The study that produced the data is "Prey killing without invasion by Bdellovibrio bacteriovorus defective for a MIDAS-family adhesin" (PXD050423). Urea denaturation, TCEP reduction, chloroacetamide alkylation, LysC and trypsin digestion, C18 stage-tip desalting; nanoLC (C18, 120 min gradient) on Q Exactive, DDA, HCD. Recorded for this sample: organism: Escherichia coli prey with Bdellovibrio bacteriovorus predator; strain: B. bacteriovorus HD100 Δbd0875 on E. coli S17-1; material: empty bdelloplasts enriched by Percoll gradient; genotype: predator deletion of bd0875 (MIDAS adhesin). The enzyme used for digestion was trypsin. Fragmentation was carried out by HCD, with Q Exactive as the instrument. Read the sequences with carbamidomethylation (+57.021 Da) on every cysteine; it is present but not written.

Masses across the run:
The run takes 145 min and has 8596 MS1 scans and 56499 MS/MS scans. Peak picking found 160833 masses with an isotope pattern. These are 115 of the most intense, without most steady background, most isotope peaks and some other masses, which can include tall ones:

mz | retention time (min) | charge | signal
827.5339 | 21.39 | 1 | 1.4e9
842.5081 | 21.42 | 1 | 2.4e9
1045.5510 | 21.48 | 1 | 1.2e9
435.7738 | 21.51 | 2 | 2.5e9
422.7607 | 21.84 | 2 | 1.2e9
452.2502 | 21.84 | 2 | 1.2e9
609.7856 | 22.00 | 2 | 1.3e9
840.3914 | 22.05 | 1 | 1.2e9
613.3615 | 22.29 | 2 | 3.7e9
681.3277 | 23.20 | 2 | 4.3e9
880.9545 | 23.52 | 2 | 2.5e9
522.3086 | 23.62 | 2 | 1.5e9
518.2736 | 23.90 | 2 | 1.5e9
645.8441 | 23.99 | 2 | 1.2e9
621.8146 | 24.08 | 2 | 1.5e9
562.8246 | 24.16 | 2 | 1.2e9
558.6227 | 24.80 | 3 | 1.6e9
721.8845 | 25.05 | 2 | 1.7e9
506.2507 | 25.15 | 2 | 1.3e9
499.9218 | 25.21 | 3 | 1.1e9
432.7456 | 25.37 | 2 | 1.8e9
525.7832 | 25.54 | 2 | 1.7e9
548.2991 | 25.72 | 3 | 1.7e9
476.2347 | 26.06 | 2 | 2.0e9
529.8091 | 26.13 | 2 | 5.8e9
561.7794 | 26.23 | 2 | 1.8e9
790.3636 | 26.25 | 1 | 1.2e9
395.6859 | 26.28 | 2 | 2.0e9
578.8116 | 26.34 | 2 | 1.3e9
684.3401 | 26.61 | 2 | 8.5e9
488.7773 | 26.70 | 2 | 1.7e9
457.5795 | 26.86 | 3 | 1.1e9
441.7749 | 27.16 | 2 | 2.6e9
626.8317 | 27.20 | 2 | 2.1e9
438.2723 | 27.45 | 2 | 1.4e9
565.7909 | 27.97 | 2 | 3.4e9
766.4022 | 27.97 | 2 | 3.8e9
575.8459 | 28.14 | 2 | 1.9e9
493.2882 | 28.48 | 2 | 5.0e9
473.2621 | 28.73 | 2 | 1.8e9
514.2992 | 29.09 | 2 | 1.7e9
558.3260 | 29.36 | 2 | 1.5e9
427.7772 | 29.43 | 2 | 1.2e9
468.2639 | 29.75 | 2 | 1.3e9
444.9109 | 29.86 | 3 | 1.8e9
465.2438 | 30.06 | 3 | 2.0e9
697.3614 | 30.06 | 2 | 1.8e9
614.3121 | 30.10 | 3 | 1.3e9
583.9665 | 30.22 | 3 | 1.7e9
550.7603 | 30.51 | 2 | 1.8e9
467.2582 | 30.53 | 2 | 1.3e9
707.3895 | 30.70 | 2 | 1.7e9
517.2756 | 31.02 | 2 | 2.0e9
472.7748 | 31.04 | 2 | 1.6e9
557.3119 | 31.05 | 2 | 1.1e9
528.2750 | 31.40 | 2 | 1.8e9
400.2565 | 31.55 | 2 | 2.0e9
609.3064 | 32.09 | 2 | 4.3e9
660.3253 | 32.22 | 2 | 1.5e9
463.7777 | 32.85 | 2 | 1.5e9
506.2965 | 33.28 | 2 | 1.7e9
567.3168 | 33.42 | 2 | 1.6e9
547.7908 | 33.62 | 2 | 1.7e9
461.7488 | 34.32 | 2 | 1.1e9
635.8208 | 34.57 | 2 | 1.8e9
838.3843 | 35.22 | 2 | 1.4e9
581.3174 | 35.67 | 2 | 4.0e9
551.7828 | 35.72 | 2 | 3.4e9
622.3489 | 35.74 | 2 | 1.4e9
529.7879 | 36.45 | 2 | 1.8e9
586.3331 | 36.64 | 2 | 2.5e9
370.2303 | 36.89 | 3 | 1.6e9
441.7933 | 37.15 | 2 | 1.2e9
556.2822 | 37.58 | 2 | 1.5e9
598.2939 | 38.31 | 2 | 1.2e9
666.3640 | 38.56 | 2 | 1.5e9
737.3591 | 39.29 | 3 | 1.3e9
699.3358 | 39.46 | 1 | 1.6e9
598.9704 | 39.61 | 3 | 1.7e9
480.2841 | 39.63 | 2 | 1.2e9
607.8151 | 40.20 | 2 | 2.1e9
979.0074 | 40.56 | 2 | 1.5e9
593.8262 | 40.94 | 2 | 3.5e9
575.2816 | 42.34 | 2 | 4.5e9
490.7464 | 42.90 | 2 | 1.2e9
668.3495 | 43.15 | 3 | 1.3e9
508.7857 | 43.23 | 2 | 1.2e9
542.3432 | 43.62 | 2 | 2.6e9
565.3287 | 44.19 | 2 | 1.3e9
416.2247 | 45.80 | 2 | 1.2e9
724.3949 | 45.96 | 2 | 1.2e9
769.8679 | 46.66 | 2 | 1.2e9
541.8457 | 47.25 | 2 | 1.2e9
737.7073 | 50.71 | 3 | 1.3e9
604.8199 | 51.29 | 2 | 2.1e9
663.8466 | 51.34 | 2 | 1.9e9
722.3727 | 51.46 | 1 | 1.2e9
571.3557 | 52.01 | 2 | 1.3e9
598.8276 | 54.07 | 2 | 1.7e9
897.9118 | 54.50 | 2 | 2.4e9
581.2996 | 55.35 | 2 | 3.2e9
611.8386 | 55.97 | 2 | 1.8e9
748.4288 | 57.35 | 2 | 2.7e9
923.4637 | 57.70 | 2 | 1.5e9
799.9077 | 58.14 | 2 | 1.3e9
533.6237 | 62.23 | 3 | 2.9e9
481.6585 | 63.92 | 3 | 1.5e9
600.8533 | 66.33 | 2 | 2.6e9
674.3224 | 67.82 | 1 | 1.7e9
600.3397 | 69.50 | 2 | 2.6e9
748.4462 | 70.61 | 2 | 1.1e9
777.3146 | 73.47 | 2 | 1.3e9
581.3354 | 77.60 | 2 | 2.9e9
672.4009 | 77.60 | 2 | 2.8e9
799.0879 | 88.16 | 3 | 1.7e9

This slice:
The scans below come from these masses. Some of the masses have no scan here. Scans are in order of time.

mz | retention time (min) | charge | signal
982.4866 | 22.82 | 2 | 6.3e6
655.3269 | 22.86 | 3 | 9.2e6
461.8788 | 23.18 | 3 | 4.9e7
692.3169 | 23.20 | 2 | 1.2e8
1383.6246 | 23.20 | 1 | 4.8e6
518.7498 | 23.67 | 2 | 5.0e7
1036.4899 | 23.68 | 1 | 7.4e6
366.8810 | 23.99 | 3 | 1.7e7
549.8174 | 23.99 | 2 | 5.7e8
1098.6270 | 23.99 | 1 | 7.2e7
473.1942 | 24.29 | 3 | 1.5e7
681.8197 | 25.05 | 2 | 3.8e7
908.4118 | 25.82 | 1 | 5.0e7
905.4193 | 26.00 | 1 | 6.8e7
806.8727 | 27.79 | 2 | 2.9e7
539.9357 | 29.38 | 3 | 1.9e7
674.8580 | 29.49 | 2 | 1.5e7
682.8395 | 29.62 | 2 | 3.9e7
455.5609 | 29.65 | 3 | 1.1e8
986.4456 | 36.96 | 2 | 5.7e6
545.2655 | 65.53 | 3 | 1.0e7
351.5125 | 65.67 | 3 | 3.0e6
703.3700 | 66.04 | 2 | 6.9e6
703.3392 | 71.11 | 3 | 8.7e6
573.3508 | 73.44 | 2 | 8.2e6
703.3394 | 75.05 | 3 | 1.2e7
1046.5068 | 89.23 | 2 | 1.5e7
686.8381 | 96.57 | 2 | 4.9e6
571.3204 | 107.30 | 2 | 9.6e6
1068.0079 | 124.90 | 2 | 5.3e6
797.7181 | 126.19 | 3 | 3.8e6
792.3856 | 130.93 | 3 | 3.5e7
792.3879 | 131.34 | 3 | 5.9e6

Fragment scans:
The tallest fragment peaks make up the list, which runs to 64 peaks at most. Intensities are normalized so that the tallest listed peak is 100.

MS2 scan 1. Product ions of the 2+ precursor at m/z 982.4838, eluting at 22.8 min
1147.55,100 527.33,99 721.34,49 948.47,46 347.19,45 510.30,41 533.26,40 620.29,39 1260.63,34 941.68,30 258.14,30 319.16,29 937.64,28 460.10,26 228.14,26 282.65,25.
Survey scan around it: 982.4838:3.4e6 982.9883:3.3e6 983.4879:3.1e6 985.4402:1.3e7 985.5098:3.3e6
Assignments: 347.19 y3 +AEK; 533.26 y5 +GE; 620.29 y6 +S; 721.34 y7 +T; 948.47 y9 +VQ; 1147.55 y11 +AQ; 1260.63 y12 +I; 258.14 y2-H2O; 228.14 internal-QV
Candidate: KLMDDTIAQVQTSGEAEK (prob. 90%)

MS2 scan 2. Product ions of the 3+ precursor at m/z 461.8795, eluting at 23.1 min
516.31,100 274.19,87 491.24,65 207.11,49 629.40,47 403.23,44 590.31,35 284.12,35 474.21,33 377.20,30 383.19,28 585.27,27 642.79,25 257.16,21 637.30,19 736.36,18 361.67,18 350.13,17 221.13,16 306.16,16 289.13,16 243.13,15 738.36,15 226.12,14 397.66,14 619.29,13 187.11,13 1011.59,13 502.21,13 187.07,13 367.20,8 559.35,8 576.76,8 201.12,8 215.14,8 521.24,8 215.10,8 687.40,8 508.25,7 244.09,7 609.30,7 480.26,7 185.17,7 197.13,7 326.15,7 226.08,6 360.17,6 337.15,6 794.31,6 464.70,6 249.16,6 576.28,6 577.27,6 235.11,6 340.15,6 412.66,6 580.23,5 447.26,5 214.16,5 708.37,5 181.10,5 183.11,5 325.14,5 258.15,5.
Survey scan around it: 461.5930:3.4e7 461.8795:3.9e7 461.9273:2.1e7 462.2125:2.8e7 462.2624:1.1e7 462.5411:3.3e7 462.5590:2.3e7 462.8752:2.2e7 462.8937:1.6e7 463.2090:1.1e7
Assignments: 306.16 y2 +MR; 377.20 y3 +A; 491.24 y4 +N; 590.31 y5 +V; 464.70 y8 2+ +SND[Cation:Na]; 521.24 y9 2+ +L; 585.27 y10 2+ +Q; 642.79 y11 2+ +D; 215.10 b2 +VD; 289.13 y2-NH3; 360.17 y3-NH3; 474.21 y4-NH3; 412.66 y7-NH3 2+; 576.76 y10-NH3 2+; 187.11 a2
Candidate: VDQLSNDVNAMR and a sodium ion in place of a proton (+21.982 Da), position not fixed by the fragments (prob. 90%)

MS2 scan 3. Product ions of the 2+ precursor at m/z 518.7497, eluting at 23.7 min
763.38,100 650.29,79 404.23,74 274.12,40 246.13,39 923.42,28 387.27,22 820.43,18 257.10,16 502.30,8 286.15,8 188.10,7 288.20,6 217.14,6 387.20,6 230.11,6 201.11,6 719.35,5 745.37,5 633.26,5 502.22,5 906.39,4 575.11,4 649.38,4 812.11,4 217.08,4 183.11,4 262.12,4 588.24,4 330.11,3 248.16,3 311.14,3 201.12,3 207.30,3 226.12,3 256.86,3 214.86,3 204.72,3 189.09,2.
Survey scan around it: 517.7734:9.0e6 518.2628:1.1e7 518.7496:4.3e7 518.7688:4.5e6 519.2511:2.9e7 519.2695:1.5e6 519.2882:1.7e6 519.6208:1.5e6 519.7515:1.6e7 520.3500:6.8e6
Assignments: 404.23 y3 +TQR; 650.29 y5 +MD; 763.38 y6 +L; 923.42 y7 +C; 274.12 b2 +LC; 387.20 b3 +L; 633.26 b5 +MD; 286.15 y2-NH3; 502.22 y4-NH3; 745.37 y6-H2O; 906.39 y7-NH3; 246.13 a2; 189.09 internal-DT-CO; 217.08 internal-DT; 230.11 internal-TQ
Candidate: LCLMDTQR (prob. 99%)

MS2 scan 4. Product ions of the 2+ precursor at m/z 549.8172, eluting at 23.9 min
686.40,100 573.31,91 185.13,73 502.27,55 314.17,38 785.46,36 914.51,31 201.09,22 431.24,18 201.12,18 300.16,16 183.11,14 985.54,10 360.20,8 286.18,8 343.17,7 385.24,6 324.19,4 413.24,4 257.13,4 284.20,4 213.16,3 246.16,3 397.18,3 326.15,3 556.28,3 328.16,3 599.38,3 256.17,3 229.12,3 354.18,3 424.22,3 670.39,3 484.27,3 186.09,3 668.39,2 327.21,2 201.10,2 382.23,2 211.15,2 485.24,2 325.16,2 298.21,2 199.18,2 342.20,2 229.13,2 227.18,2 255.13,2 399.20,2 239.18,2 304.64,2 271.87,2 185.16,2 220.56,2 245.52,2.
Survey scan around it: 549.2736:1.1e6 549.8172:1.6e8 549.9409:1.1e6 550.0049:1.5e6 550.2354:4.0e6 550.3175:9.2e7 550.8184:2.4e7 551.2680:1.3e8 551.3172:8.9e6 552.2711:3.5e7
Assignments: 246.16 y2 +AR; 360.20 y3 +N; 431.24 y4 +A; 502.27 y5 +A; 573.31 y6 +A; 686.40 y7 +L; 785.46 y8 +V; 914.51 y9 +E; 985.54 y10 +A; 185.13 b2 +LA; 314.17 b3 +E; 413.24 b4 +V; 229.13 y2-NH3; 343.17 y3-NH3; 485.24 y5-NH3; 556.28 y6-NH3; 484.27 y10-H2O 2+; 286.18 a3; 385.24 a4; 185.16 internal-VL-CO; 186.09 internal-AN; 201.09 internal-AE; 201.12 internal-EV-CO; 213.16 internal-VL; 229.12 internal-EV; 256.17 internal-LAA; 257.13 internal-AAN; 284.20 internal-VLA; 300.16 internal-AEV; 324.19 internal-EVL-H2O; 328.16 internal-AAAN; 342.20 internal-EVL
Candidate: LAEVLAAANAR (prob. 99%)

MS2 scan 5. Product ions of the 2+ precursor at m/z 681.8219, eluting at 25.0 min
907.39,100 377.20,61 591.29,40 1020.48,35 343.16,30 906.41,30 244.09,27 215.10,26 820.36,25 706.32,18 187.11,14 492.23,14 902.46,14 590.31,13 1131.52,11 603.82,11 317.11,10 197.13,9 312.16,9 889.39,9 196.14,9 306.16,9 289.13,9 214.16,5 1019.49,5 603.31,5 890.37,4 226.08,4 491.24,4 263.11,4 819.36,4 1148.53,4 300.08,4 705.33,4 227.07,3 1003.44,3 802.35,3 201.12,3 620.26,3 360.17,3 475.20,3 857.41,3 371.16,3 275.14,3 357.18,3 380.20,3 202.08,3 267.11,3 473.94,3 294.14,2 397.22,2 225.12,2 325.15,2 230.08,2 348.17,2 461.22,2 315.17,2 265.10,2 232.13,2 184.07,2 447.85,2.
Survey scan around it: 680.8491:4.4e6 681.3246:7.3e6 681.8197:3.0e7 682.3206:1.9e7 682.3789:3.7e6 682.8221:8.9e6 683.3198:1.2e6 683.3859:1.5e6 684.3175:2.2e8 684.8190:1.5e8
Relative to scan 2, this peptide measures about 20.99 Da lighter. Shared peaks include scan 2's b2, y2 and y3.
Assignments: 306.16 y2 +MR; 377.20 y3 +A; 492.23 y4 +N[Deamidated]; 591.29 y5 +V; 706.32 y6 +D; 820.36 y7 +N; 907.39 y8 +S; 1020.48 y9 +L; 215.10 b2 +VD; 343.16 b3 +Q; 289.13 y2-NH3; 360.17 y3-NH3; 475.20 y4-NH3; 802.35 y7-H2O; 889.39 y8-H2O; 890.37 y8-NH3; 1003.44 y9-NH3; 1131.52 y10-NH3; 325.15 b3-H2O; 187.11 a2; 315.17 a3; 184.07 internal-SN-H2O; 201.12 internal-LS; 202.08 internal-SN; 230.08 internal-ND; 244.09 internal-DQ; 317.11 internal-SND; 357.18 internal-DQL
Candidate: VDQLSNDVN[Deamidated]AMR (prob. 99%)

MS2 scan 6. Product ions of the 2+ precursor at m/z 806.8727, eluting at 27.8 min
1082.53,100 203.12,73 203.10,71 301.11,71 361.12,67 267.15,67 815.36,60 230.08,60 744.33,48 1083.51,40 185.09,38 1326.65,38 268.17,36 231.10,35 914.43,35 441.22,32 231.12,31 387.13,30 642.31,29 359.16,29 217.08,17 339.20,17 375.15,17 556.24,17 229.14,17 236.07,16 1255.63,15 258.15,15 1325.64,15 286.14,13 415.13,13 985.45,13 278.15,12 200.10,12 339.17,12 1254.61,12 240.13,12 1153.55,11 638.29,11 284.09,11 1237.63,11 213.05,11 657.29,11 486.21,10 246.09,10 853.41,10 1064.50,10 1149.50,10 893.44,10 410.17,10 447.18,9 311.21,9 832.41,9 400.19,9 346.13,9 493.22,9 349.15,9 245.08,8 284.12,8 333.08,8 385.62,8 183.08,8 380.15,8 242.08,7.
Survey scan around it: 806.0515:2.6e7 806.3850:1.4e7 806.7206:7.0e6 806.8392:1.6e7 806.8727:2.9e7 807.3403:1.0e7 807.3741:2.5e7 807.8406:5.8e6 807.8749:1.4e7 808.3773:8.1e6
Assignments: 278.15 y2 +MK; 441.22 y3 +Y; 556.24 y4 +D; 657.29 y5 +T; 744.33 y6 +S; 815.36 y7 +A; 914.43 y8 +V; 985.45 y9 +A; 1082.53 y10 +P; 1153.55 y11 +A; 231.12 b2 +VM; 1064.50 y10-H2O; 203.12 a2; 240.13 internal-APA; 258.15 internal-VAS; 268.17 internal-PAV; 284.12 internal-DAP; 301.11 internal-NDA; 339.20 internal-APAV; 361.12 internal-MND; 375.15 internal-ASTD
Candidate: VMNDAPAVASTDYMK (prob. 99%)

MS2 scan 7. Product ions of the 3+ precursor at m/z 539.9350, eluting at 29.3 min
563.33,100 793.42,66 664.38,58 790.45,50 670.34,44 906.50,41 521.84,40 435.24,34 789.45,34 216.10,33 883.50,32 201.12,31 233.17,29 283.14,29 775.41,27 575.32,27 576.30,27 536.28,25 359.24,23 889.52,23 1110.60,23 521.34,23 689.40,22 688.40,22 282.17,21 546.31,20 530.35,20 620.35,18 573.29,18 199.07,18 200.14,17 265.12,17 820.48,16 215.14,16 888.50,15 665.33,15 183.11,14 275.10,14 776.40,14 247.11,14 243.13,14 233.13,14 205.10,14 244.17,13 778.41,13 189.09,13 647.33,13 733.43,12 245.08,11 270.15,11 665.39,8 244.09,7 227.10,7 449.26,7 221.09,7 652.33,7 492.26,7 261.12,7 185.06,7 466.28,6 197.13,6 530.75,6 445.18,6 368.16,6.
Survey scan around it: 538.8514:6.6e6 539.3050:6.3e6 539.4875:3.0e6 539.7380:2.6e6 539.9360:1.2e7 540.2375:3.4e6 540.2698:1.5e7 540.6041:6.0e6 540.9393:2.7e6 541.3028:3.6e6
Assignments: 466.28 y3 +YRK; 563.33 y4 +P; 282.17 y4 2+; 664.38 y5 +T; 793.42 y6 +E; 906.50 y7 +L; 1110.60 y9 +GF; 216.10 b2 +TN; 449.26 y3-NH3; 546.31 y4-NH3; 775.41 y6-H2O; 888.50 y7-H2O; 199.07 b2-NH3; 368.16 internal-YGF
Candidate: TNEYGFLETPYRK (prob. 99%)

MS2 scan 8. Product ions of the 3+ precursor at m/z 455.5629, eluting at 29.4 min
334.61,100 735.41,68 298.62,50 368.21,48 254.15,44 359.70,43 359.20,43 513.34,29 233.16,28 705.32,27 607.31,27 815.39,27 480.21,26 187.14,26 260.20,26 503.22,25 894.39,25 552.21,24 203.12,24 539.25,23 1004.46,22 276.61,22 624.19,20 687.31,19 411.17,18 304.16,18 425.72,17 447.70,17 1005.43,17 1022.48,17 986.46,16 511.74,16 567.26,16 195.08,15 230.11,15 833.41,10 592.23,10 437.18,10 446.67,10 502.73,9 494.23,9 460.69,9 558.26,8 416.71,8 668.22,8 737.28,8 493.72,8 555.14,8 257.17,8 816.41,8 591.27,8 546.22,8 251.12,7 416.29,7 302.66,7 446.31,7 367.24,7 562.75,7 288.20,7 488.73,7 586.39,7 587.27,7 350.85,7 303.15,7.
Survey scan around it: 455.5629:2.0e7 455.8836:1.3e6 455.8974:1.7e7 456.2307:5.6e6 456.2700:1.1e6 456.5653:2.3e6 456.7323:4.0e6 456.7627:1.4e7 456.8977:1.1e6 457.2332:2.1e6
Assignments: 260.20 y2 +LK; 416.29 y4 +GV; 513.34 y5 +P; 257.17 y5 2+; 425.72 y8 2+ +D[Cation:Ca]LA; 1022.48 y10 +GD; 511.74 y10 2+; 668.22 b6; 833.41 y8-NH3; 416.71 y8-H2O 2+; 1004.46 y10-H2O; 502.73 y10-H2O 2+; 567.26 y11-NH3 2+; 187.14 a2
Candidate: ITQGDDLAPGVLK + a calcium ion in place of two protons (+37.947 Da) (site open) (prob. 90%)

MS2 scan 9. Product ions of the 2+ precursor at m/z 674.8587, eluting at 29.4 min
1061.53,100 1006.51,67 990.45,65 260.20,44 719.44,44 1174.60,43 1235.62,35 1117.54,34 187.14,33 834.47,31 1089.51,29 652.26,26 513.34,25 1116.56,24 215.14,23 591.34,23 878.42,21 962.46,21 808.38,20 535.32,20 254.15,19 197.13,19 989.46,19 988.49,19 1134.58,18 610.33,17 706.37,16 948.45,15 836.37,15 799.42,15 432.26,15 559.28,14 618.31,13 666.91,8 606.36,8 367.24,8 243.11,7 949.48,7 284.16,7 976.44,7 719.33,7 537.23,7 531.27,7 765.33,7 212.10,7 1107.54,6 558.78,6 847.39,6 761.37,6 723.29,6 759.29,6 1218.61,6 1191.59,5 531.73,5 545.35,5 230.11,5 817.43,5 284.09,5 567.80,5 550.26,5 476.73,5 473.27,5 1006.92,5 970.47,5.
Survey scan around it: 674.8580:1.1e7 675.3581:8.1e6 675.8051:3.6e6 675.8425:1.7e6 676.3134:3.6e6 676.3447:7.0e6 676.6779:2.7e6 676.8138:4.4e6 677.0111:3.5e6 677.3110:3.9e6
Compared with scan 8, this peptide measures about 15.96 Da lighter. Shared peaks include that scan's y2 and y5. Moved by the same mass: that scan's b6 to 652.26, y10 to 1006.51.
Assignments: 260.20 y2 +LK; 513.34 y5 +PGV; 1006.51 y10; 1134.58 y11 +Q; 567.80 y11 2+; 1235.62 y12 +T; 618.31 y12 2+; 215.14 b2 +IT; 537.23 b5 +QGD[Cation:Na]; 652.26 b6 +D; 765.33 b7 +L; 836.37 b8 +A; 990.45 b10 +PG; 1089.51 b11 +V; 1116.56 y11-H2O; 1117.54 y11-NH3; 558.78 y11-H2O 2+; 559.28 y11-NH3 2+; 1218.61 y12-NH3; 197.13 b2-H2O; 187.14 a2; 808.38 a8; 962.46 a10; 1061.53 a11; 212.10 internal-TQ-H2O; 230.11 internal-TQ; 254.15 internal-PGV; 367.24 internal-PGVL
Candidate: ITQGDDLAPGVLK and a sodium ion in place of a proton (+21.982 Da), position not fixed by the fragments (prob. 90%)

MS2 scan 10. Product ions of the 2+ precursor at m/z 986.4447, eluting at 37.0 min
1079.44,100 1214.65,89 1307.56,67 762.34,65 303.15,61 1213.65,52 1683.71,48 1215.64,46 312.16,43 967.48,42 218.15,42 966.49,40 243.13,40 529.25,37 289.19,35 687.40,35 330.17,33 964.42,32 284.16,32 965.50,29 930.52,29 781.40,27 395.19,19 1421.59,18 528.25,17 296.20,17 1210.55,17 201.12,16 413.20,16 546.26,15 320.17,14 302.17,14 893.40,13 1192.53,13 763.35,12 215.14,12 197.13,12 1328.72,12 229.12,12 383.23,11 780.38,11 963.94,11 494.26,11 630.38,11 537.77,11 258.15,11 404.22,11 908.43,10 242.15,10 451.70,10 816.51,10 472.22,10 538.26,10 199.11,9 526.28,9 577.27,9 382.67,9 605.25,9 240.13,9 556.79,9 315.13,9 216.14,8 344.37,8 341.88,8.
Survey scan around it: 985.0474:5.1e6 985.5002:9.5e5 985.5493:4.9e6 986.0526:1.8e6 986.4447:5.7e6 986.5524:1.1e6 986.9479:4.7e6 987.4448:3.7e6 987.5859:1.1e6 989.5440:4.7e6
Assignments: 218.15 y2 +AK; 289.19 y3 +A; 404.22 y4 +D; 1210.55 y11; 320.17 b2 +YR; 546.26 b4 +PE; 762.34 b6 +TD; 893.40 b7 +M; 964.42 b8 +A; 1079.44 b9 +D; 1192.53 b10 +L; 1307.56 b11 +D; 1421.59 b12 +N; 1683.71 b14 +FD; 201.12 y2-NH3; 303.15 b2-NH3; 528.25 b4-H2O; 529.25 b4-NH3; 229.12 internal-DL
Candidate: YRPETDMADLDNFDAAK (prob. 99%)
Probably co-isolated: LESITVLPADDKGPVSVTK [z=2] - 243.13 b2; 330.17 b3; 630.38 y6; 687.40 y7; 1213.65 y12

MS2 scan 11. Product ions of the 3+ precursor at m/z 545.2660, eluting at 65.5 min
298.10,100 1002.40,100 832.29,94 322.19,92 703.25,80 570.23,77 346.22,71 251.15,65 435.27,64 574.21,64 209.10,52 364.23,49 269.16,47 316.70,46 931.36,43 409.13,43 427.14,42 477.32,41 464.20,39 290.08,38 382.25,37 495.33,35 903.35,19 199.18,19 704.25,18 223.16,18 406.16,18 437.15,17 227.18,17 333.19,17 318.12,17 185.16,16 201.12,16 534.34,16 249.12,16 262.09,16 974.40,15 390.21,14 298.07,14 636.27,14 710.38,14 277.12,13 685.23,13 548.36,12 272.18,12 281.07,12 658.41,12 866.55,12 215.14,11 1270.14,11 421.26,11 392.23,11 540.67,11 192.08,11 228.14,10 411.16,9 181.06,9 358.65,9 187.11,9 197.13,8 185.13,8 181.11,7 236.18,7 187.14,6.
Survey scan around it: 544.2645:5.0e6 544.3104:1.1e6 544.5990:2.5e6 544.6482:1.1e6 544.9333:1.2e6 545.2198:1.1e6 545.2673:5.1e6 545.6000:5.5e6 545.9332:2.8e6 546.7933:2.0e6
Assignments: 269.16 y2 +IH; 382.25 y3 +L; 495.33 y4 +L; 316.70 y5 2+ +H; 298.10 b2 +HC; 427.14 b3 +E; 574.21 b4 +F; 703.25 b5 +E; 832.29 b6 +E; 931.36 b7 +V; 1002.40 b8 +A; 570.23 b9 2+ +H; 251.15 y2-H2O; 364.23 y3-H2O; 477.32 y4-H2O; 409.13 b3-H2O; 974.40 a8; 181.11 internal-AH-CO; 199.18 internal-LL-CO; 209.10 internal-AH; 227.18 internal-LL; 249.12 internal-EF-CO; 262.09 internal-CE-CO; 277.12 internal-EF; 290.08 internal-CE; 322.19 internal-AHL; 406.16 internal-EFE; 421.26 internal-VAHL; 435.27 internal-AHLL; 437.15 internal-CEF
Candidate: HCEFEEVAHLLIH (prob. 99%)

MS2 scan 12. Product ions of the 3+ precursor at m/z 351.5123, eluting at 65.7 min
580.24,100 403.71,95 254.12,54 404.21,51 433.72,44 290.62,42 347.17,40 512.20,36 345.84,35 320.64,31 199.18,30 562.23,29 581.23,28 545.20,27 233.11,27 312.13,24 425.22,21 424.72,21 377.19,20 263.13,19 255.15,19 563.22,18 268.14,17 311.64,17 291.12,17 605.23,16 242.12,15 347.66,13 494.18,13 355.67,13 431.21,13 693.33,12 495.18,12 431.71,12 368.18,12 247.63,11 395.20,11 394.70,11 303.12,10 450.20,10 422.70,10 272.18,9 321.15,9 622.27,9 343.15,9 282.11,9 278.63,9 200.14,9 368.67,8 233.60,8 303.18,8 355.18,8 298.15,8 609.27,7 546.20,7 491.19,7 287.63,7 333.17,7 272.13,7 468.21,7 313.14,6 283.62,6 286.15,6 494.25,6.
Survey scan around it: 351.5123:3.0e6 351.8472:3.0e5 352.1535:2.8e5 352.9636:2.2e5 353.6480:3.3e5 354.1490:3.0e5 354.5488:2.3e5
Assignments: 303.18 y2 +QR; 320.64 y5 2+ +D[Cation:Ca]AL; 377.19 y6 2+ +I; 433.72 y7 2+ +L; 286.15 y2-NH3; 622.27 y5-H2O; 311.64 y5-H2O 2+; 312.13 y5-NH3 2+; 368.18 y6-H2O 2+; 368.67 y6-NH3 2+; 424.72 y7-H2O 2+; 425.22 y7-NH3 2+; 272.18 a2; 345.84 prec-NH3 3+
Candidate: WLIDALQR with a calcium ion in place of two protons (+37.947 Da) (unlocalised) (prob. 90%)

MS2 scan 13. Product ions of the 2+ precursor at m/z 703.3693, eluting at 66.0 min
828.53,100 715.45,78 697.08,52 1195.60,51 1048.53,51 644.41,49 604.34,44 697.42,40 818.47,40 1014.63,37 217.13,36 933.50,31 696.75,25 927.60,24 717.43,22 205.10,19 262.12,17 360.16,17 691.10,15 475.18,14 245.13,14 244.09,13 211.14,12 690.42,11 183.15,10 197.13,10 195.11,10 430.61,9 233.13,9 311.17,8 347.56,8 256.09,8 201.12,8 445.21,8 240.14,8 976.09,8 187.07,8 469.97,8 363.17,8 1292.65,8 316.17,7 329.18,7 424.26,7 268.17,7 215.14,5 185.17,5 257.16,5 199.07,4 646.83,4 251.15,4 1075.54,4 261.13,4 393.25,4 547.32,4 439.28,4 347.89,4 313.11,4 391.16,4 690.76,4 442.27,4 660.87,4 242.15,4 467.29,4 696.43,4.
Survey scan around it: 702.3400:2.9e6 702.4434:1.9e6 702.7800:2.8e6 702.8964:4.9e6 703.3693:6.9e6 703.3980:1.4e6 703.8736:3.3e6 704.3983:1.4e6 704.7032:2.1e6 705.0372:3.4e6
Assignments: 547.32 y5; 604.34 y6 +G; 717.43 y7 +L; 818.47 y8 +T; 933.50 y9 +D; 1048.53 y10 +D; 1195.60 y11 +F; 1292.65 y12 +P; 646.83 y12 2+; 211.14 b2 +IP; 183.15 a2; 360.16 internal-PFD; 475.18 internal-PFDD
Candidate: IPFDDTLGSLTAR (prob. 99%)

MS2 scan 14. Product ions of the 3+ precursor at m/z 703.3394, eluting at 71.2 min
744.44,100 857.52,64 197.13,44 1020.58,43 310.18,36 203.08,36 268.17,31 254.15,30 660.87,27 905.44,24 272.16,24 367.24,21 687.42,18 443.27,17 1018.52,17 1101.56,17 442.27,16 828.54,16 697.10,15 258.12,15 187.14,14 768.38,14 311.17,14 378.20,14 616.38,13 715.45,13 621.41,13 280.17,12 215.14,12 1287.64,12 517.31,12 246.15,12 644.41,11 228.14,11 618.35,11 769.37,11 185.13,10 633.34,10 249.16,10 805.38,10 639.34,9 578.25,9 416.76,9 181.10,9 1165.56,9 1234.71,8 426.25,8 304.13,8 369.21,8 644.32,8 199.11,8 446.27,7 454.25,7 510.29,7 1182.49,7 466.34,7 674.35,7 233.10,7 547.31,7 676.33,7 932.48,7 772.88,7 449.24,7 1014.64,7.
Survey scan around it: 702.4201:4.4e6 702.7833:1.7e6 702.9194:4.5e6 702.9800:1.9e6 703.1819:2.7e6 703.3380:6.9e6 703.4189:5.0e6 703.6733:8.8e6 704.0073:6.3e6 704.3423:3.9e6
Assignments: 310.18 y2 +YK; 510.29 y4 +TV; 639.34 y5 +E; 768.38 y6 +E; 905.44 y7 +H; 1018.52 y8 +L; 1165.56 y9 +M[Oxidation]; 676.33 y10 2+ +W; 769.37 y11 2+ +W; 203.08 b2 +AM; 304.13 b3 +T; 1101.56 y9-CH4SO; 1287.64 y10-CH4SO; 644.32 y10-CH4SO 2+
Candidate: AMTPVAWWM[Oxidation]LHEETVYK (prob. 99%)

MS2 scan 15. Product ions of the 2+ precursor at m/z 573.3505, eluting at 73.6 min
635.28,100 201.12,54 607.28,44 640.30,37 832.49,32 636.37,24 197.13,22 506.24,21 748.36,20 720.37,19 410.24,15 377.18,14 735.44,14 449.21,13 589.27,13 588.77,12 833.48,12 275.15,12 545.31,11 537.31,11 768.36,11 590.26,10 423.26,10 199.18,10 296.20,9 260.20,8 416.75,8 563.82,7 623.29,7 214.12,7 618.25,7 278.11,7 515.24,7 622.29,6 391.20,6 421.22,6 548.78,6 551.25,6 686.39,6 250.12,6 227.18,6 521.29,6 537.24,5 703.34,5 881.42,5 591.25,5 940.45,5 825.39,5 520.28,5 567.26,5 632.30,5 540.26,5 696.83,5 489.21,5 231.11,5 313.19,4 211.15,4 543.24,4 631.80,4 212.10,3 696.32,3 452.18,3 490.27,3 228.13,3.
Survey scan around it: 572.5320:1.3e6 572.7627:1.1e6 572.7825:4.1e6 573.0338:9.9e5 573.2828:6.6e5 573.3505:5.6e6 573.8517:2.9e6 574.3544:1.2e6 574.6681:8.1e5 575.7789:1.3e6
Assignments: 260.20 y2 +LK; 423.26 y3 +Y; 537.31 y4 +N; 636.37 y5 +V; 735.44 y6 +V; 832.49 y7 +P; 416.75 y7 2+; 201.12 b2 +SL; 520.28 y4-NH3; 296.20 b3-H2O; 313.19 internal-VVN; 377.18 internal-VNY; 391.20 internal-NYL; 410.24 internal-PVVN; 490.27 internal-VNYL; 686.39 internal-PVVNYL
Candidate: SLLPVVNYLK (prob. 99%)

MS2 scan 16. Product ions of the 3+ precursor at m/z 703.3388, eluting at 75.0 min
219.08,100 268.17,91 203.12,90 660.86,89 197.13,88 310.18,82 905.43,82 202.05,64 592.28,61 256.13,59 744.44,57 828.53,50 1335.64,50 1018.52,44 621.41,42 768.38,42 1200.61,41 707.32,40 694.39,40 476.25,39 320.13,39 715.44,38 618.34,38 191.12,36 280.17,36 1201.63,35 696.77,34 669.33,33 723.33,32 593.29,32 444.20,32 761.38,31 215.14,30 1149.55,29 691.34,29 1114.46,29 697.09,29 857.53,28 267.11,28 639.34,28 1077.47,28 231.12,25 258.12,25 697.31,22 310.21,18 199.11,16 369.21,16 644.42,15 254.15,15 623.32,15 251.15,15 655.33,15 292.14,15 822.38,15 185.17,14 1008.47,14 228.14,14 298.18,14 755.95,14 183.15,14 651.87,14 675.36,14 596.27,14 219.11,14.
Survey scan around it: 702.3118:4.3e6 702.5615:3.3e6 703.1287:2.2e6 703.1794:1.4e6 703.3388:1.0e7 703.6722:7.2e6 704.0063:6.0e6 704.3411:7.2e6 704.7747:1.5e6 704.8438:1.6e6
Same precursor as scan 14, but 4 min later. A modification may sit on another residue here, which would move the fragments between the two sites. Shared peaks include that scan's y2, y5, y6, y7 and y8.
Assignments: 310.18 y2 +YK; 639.34 y5 +ETV; 768.38 y6 +E; 905.43 y7 +H; 1018.52 y8 +L; 1149.55 y9 +M; 1335.64 y10 +W; 219.08 b2 +AM[Oxidation]; 320.13 b3 +T; 256.13 b3-CH4SO; 292.14 a3; 268.17 internal-PVA; 280.17 internal-TPV-H2O; 298.18 internal-TPV; 369.21 internal-TPVA; 444.20 internal-AWW
Candidate: AM[Oxidation]TPVAWWMLHEETVYK (prob. 99%)

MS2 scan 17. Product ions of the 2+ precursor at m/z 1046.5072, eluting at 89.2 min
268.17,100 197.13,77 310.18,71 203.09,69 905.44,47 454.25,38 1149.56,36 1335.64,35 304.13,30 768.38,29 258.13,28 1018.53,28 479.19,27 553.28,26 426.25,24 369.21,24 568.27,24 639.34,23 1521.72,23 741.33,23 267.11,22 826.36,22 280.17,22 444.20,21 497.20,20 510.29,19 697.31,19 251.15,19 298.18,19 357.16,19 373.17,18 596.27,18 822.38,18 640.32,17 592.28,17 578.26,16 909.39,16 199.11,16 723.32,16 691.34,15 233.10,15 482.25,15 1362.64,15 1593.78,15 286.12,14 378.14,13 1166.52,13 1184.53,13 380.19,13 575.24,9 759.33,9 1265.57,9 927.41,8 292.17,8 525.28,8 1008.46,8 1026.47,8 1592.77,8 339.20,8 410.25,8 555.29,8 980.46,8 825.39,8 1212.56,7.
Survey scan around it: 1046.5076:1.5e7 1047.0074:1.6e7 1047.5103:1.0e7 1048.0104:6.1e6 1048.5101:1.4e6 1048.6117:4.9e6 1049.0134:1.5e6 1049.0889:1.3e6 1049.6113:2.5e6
Against scan 16, the neutral mass is about 15.99 Da lighter. The peaks in common include that scan's y2, y5, y6, y7, y8, y9 and y10. Shifted by that mass: scan 16's b2 to 203.09, b3 to 304.13.
Assignments: 310.18 y2 +YK; 510.29 y4 +TV; 639.34 y5 +E; 768.38 y6 +E; 905.44 y7 +H; 1018.53 y8 +L; 1149.56 y9 +M; 1335.64 y10 +W; 1521.72 y11 +W; 1592.77 y12 +A; 203.09 b2 +AM; 304.13 b3 +T; 292.17 y2-H2O; 286.12 b3-H2O; 482.25 b5-H2O; 553.28 b6-H2O; 268.17 internal-PVA; 280.17 internal-TPV-H2O; 298.18 internal-TPV; 369.21 internal-TPVA; 380.19 internal-LHE; 444.20 internal-AWW; 454.25 internal-PVAW; 497.20 internal-HEET; 568.27 internal-WMLH; 575.24 internal-AWWM; 1593.78 y12 isotope
Candidate: AMTPVAWWMLHEETVYK (prob. 99%)

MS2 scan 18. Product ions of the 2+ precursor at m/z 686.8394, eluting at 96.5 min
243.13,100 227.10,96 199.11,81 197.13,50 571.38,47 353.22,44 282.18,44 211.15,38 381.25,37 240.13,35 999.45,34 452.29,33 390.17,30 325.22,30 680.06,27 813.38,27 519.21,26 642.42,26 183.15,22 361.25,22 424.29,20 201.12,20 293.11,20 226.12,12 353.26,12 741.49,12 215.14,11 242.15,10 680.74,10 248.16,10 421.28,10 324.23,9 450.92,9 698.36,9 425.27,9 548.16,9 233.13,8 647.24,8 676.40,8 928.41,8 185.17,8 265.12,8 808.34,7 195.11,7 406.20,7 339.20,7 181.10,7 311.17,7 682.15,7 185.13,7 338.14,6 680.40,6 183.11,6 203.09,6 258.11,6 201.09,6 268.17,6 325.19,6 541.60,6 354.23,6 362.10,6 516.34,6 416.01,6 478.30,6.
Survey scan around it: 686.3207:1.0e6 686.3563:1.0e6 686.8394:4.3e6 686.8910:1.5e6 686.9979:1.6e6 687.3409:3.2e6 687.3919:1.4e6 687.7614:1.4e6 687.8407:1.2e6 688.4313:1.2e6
Assignments: 240.13 b3 +APA; 353.22 b4 +I; 452.29 b5 +V; 698.36 b7 +MD; 813.38 b8 +D; 999.45 b10 +AD; 243.13 y2-H2O; 325.22 a4; 424.29 a5; 282.18 internal-PAI; 362.10 internal-MDD; 381.25 internal-PAIV
Candidate: APAIVMDDADLEL (prob. 99%)

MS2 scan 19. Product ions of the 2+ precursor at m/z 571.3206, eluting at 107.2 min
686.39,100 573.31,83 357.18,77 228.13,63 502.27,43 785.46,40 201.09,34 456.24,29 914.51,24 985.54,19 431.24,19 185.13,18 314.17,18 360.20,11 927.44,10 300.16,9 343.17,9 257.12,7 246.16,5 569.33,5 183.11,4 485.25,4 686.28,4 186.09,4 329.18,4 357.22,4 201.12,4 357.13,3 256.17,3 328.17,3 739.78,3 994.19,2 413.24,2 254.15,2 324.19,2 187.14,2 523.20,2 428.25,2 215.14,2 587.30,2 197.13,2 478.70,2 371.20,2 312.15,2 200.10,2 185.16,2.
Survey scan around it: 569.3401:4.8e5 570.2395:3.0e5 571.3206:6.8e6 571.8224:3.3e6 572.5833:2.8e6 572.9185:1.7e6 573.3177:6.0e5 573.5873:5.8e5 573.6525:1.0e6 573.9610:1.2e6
Relative to scan 4, this peptide measures about 43.01 Da heavier. Shared peaks include scan 4's y3, y4, y5, y6, y7, y8, y9 and y10. Moved by the same mass: scan 4's b2 to 228.13, b3 to 357.18, b4 to 456.24.
Assignments: 246.16 y2 +AR; 360.20 y3 +N; 431.24 y4 +A; 502.27 y5 +A; 573.31 y6 +A; 686.39 y7 +L; 785.46 y8 +V; 914.51 y9 +E; 985.54 y10 +A; 228.13 b2 +[Carbamyl]-LA; 357.18 b3 +E; 456.24 b4 +V; 569.33 b5 +L; 343.17 y3-NH3; 485.25 y5-NH3; 329.18 a3; 428.25 a4; 185.13 internal-LA; 186.09 internal-AN; 201.09 internal-AE; 256.17 internal-LAA; 257.12 internal-AAN; 300.16 internal-AEV; 413.24 internal-AEVL
Candidate: [Carbamyl]-LAEVLAAANAR (prob. 90%)

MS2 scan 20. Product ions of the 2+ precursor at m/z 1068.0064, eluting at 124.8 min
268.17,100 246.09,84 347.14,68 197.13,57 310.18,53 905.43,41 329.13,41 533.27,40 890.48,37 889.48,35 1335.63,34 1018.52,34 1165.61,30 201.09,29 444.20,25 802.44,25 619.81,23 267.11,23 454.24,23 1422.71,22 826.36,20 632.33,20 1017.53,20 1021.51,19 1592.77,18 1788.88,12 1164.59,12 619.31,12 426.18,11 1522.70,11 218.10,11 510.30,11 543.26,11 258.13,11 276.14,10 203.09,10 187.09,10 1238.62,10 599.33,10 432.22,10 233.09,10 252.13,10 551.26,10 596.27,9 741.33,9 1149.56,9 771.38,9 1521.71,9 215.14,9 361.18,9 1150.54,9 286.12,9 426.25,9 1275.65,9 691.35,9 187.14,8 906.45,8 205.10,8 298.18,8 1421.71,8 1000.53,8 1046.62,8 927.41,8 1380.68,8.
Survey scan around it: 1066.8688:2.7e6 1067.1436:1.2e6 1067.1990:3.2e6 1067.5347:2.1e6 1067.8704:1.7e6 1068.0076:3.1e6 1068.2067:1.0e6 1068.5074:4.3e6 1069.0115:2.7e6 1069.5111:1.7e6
Compared with scan 17, this peptide measures about 43.00 Da heavier. Recurring here: scan 17's y2, y4, y7, y8, y9, y10, y11 and y12. Moved by the same mass: scan 17's b2 to 246.09, b3 to 347.14.
Assignments: 310.18 y2 +YK; 510.30 y4 +TV; 905.43 y7 +HEE; 1018.52 y8 +L; 1149.56 y9 +M; 1335.63 y10 +W; 1521.71 y11 +W; 1592.77 y12 +A; 1788.88 y14 +PV; 246.09 b2 +[Carbamyl]-AM; 347.14 b3 +T; 543.26 b5 +PV; 329.13 b3-H2O; 426.18 b4-H2O; 218.10 a2; 268.17 internal-PVA; 298.18 internal-TPV; 444.20 internal-AWW; 454.24 internal-PVAW; 1522.70 y11 isotope
Candidate: [Carbamyl]-AMTPVAWWMLHEETVYK (prob. 85%); anything else (prob. 15%)

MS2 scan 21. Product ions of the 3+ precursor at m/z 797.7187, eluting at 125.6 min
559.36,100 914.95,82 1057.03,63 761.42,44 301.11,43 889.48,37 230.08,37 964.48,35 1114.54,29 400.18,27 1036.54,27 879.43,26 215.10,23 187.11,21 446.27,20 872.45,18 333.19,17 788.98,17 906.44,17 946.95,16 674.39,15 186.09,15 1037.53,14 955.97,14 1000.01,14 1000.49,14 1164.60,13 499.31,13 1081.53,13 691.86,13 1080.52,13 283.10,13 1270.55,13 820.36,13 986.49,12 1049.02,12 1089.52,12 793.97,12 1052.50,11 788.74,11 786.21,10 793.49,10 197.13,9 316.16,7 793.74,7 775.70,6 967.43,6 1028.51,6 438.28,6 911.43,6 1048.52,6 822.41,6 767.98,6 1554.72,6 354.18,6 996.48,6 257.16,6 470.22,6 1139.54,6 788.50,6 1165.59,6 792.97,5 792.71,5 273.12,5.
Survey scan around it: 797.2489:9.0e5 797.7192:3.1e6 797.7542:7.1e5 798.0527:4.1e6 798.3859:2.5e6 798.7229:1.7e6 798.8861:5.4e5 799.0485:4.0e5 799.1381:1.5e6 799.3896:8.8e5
Assignments: -
Candidate: no reliable match

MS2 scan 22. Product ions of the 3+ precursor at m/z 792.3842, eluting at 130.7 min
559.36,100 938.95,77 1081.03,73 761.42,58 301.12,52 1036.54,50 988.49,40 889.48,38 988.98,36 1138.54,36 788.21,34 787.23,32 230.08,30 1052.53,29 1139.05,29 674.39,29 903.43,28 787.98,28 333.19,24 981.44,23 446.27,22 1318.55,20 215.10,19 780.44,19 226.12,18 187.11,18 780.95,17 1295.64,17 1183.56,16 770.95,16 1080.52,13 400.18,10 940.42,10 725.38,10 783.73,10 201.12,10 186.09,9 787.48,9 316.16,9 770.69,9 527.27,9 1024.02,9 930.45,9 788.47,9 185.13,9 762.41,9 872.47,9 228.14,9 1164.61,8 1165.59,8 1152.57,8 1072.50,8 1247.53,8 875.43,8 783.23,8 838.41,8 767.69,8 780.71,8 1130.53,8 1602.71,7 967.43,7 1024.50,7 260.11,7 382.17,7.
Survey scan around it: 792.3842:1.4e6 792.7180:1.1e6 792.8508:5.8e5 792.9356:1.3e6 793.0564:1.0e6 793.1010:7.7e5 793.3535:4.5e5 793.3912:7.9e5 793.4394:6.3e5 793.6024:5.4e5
Assignments: -
Candidate: none found

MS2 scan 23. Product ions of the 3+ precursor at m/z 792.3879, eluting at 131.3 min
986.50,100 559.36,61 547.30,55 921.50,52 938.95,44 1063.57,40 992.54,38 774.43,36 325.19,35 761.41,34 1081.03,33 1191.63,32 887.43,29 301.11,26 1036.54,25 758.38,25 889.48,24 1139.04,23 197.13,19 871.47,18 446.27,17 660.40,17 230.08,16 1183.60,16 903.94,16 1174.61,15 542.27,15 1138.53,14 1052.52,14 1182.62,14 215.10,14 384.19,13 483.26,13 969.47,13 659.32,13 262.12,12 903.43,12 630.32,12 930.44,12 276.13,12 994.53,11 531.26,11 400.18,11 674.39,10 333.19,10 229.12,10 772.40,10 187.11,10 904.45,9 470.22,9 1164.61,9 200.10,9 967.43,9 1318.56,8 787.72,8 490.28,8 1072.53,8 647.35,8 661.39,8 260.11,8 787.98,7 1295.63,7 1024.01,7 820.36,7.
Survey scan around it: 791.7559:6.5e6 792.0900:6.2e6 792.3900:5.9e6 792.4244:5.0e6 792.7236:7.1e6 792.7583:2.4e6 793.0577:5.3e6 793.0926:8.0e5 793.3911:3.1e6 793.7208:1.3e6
Assignments: -
Candidate: unidentified

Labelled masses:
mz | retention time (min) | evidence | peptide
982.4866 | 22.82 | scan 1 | KLMDDTIAQVQTSGEAEK
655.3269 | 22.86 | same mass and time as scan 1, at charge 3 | KLMDDTIAQVQTSGEAEK
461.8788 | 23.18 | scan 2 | VDQLSNDVNAMR with a sodium ion in place of a proton (+21.982 Da) (unlocalised)
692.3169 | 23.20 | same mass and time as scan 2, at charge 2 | VDQLSNDVNAMR with a sodium ion in place of a proton (+21.982 Da) (unlocalised)
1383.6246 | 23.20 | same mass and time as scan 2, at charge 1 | VDQLSNDVNAMR with a sodium ion in place of a proton (+21.982 Da) (unlocalised)
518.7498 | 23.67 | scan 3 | LCLMDTQR
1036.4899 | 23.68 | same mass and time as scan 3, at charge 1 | LCLMDTQR
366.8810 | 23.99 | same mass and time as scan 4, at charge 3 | LAEVLAAANAR
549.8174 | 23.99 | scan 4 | LAEVLAAANAR
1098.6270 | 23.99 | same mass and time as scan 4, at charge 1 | LAEVLAAANAR
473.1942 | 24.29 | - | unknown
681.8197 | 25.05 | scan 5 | VDQLSNDVN[Deamidated]AMR
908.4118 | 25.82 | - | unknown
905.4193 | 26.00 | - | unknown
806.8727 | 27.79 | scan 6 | VMNDAPAVASTDYMK
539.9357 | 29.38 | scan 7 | TNEYGFLETPYRK
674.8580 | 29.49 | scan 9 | ITQGDDLAPGVLK and a sodium ion in place of a proton (+21.982 Da), position not fixed by the fragments
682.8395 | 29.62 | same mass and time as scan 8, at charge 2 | ITQGDDLAPGVLK, carrying a calcium ion in place of two protons (+37.947 Da) at an undetermined site
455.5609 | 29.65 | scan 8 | ITQGDDLAPGVLK, carrying a calcium ion in place of two protons (+37.947 Da) at an undetermined site
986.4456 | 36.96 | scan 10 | YRPETDMADLDNFDAAK
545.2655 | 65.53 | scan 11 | HCEFEEVAHLLIH
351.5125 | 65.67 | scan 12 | WLIDALQR and a calcium ion in place of two protons (+37.947 Da), position not fixed by the fragments
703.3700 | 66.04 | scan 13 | IPFDDTLGSLTAR
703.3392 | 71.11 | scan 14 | AMTPVAWWM[Oxidation]LHEETVYK
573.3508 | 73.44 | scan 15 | SLLPVVNYLK
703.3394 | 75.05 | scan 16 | AM[Oxidation]TPVAWWMLHEETVYK
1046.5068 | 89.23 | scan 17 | AMTPVAWWMLHEETVYK
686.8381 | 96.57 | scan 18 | APAIVMDDADLEL
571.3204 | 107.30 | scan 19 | [Carbamyl]-LAEVLAAANAR
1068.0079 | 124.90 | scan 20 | [Carbamyl]-AMTPVAWWMLHEETVYK
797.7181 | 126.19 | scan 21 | unknown
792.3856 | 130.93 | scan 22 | unknown
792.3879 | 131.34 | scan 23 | unknown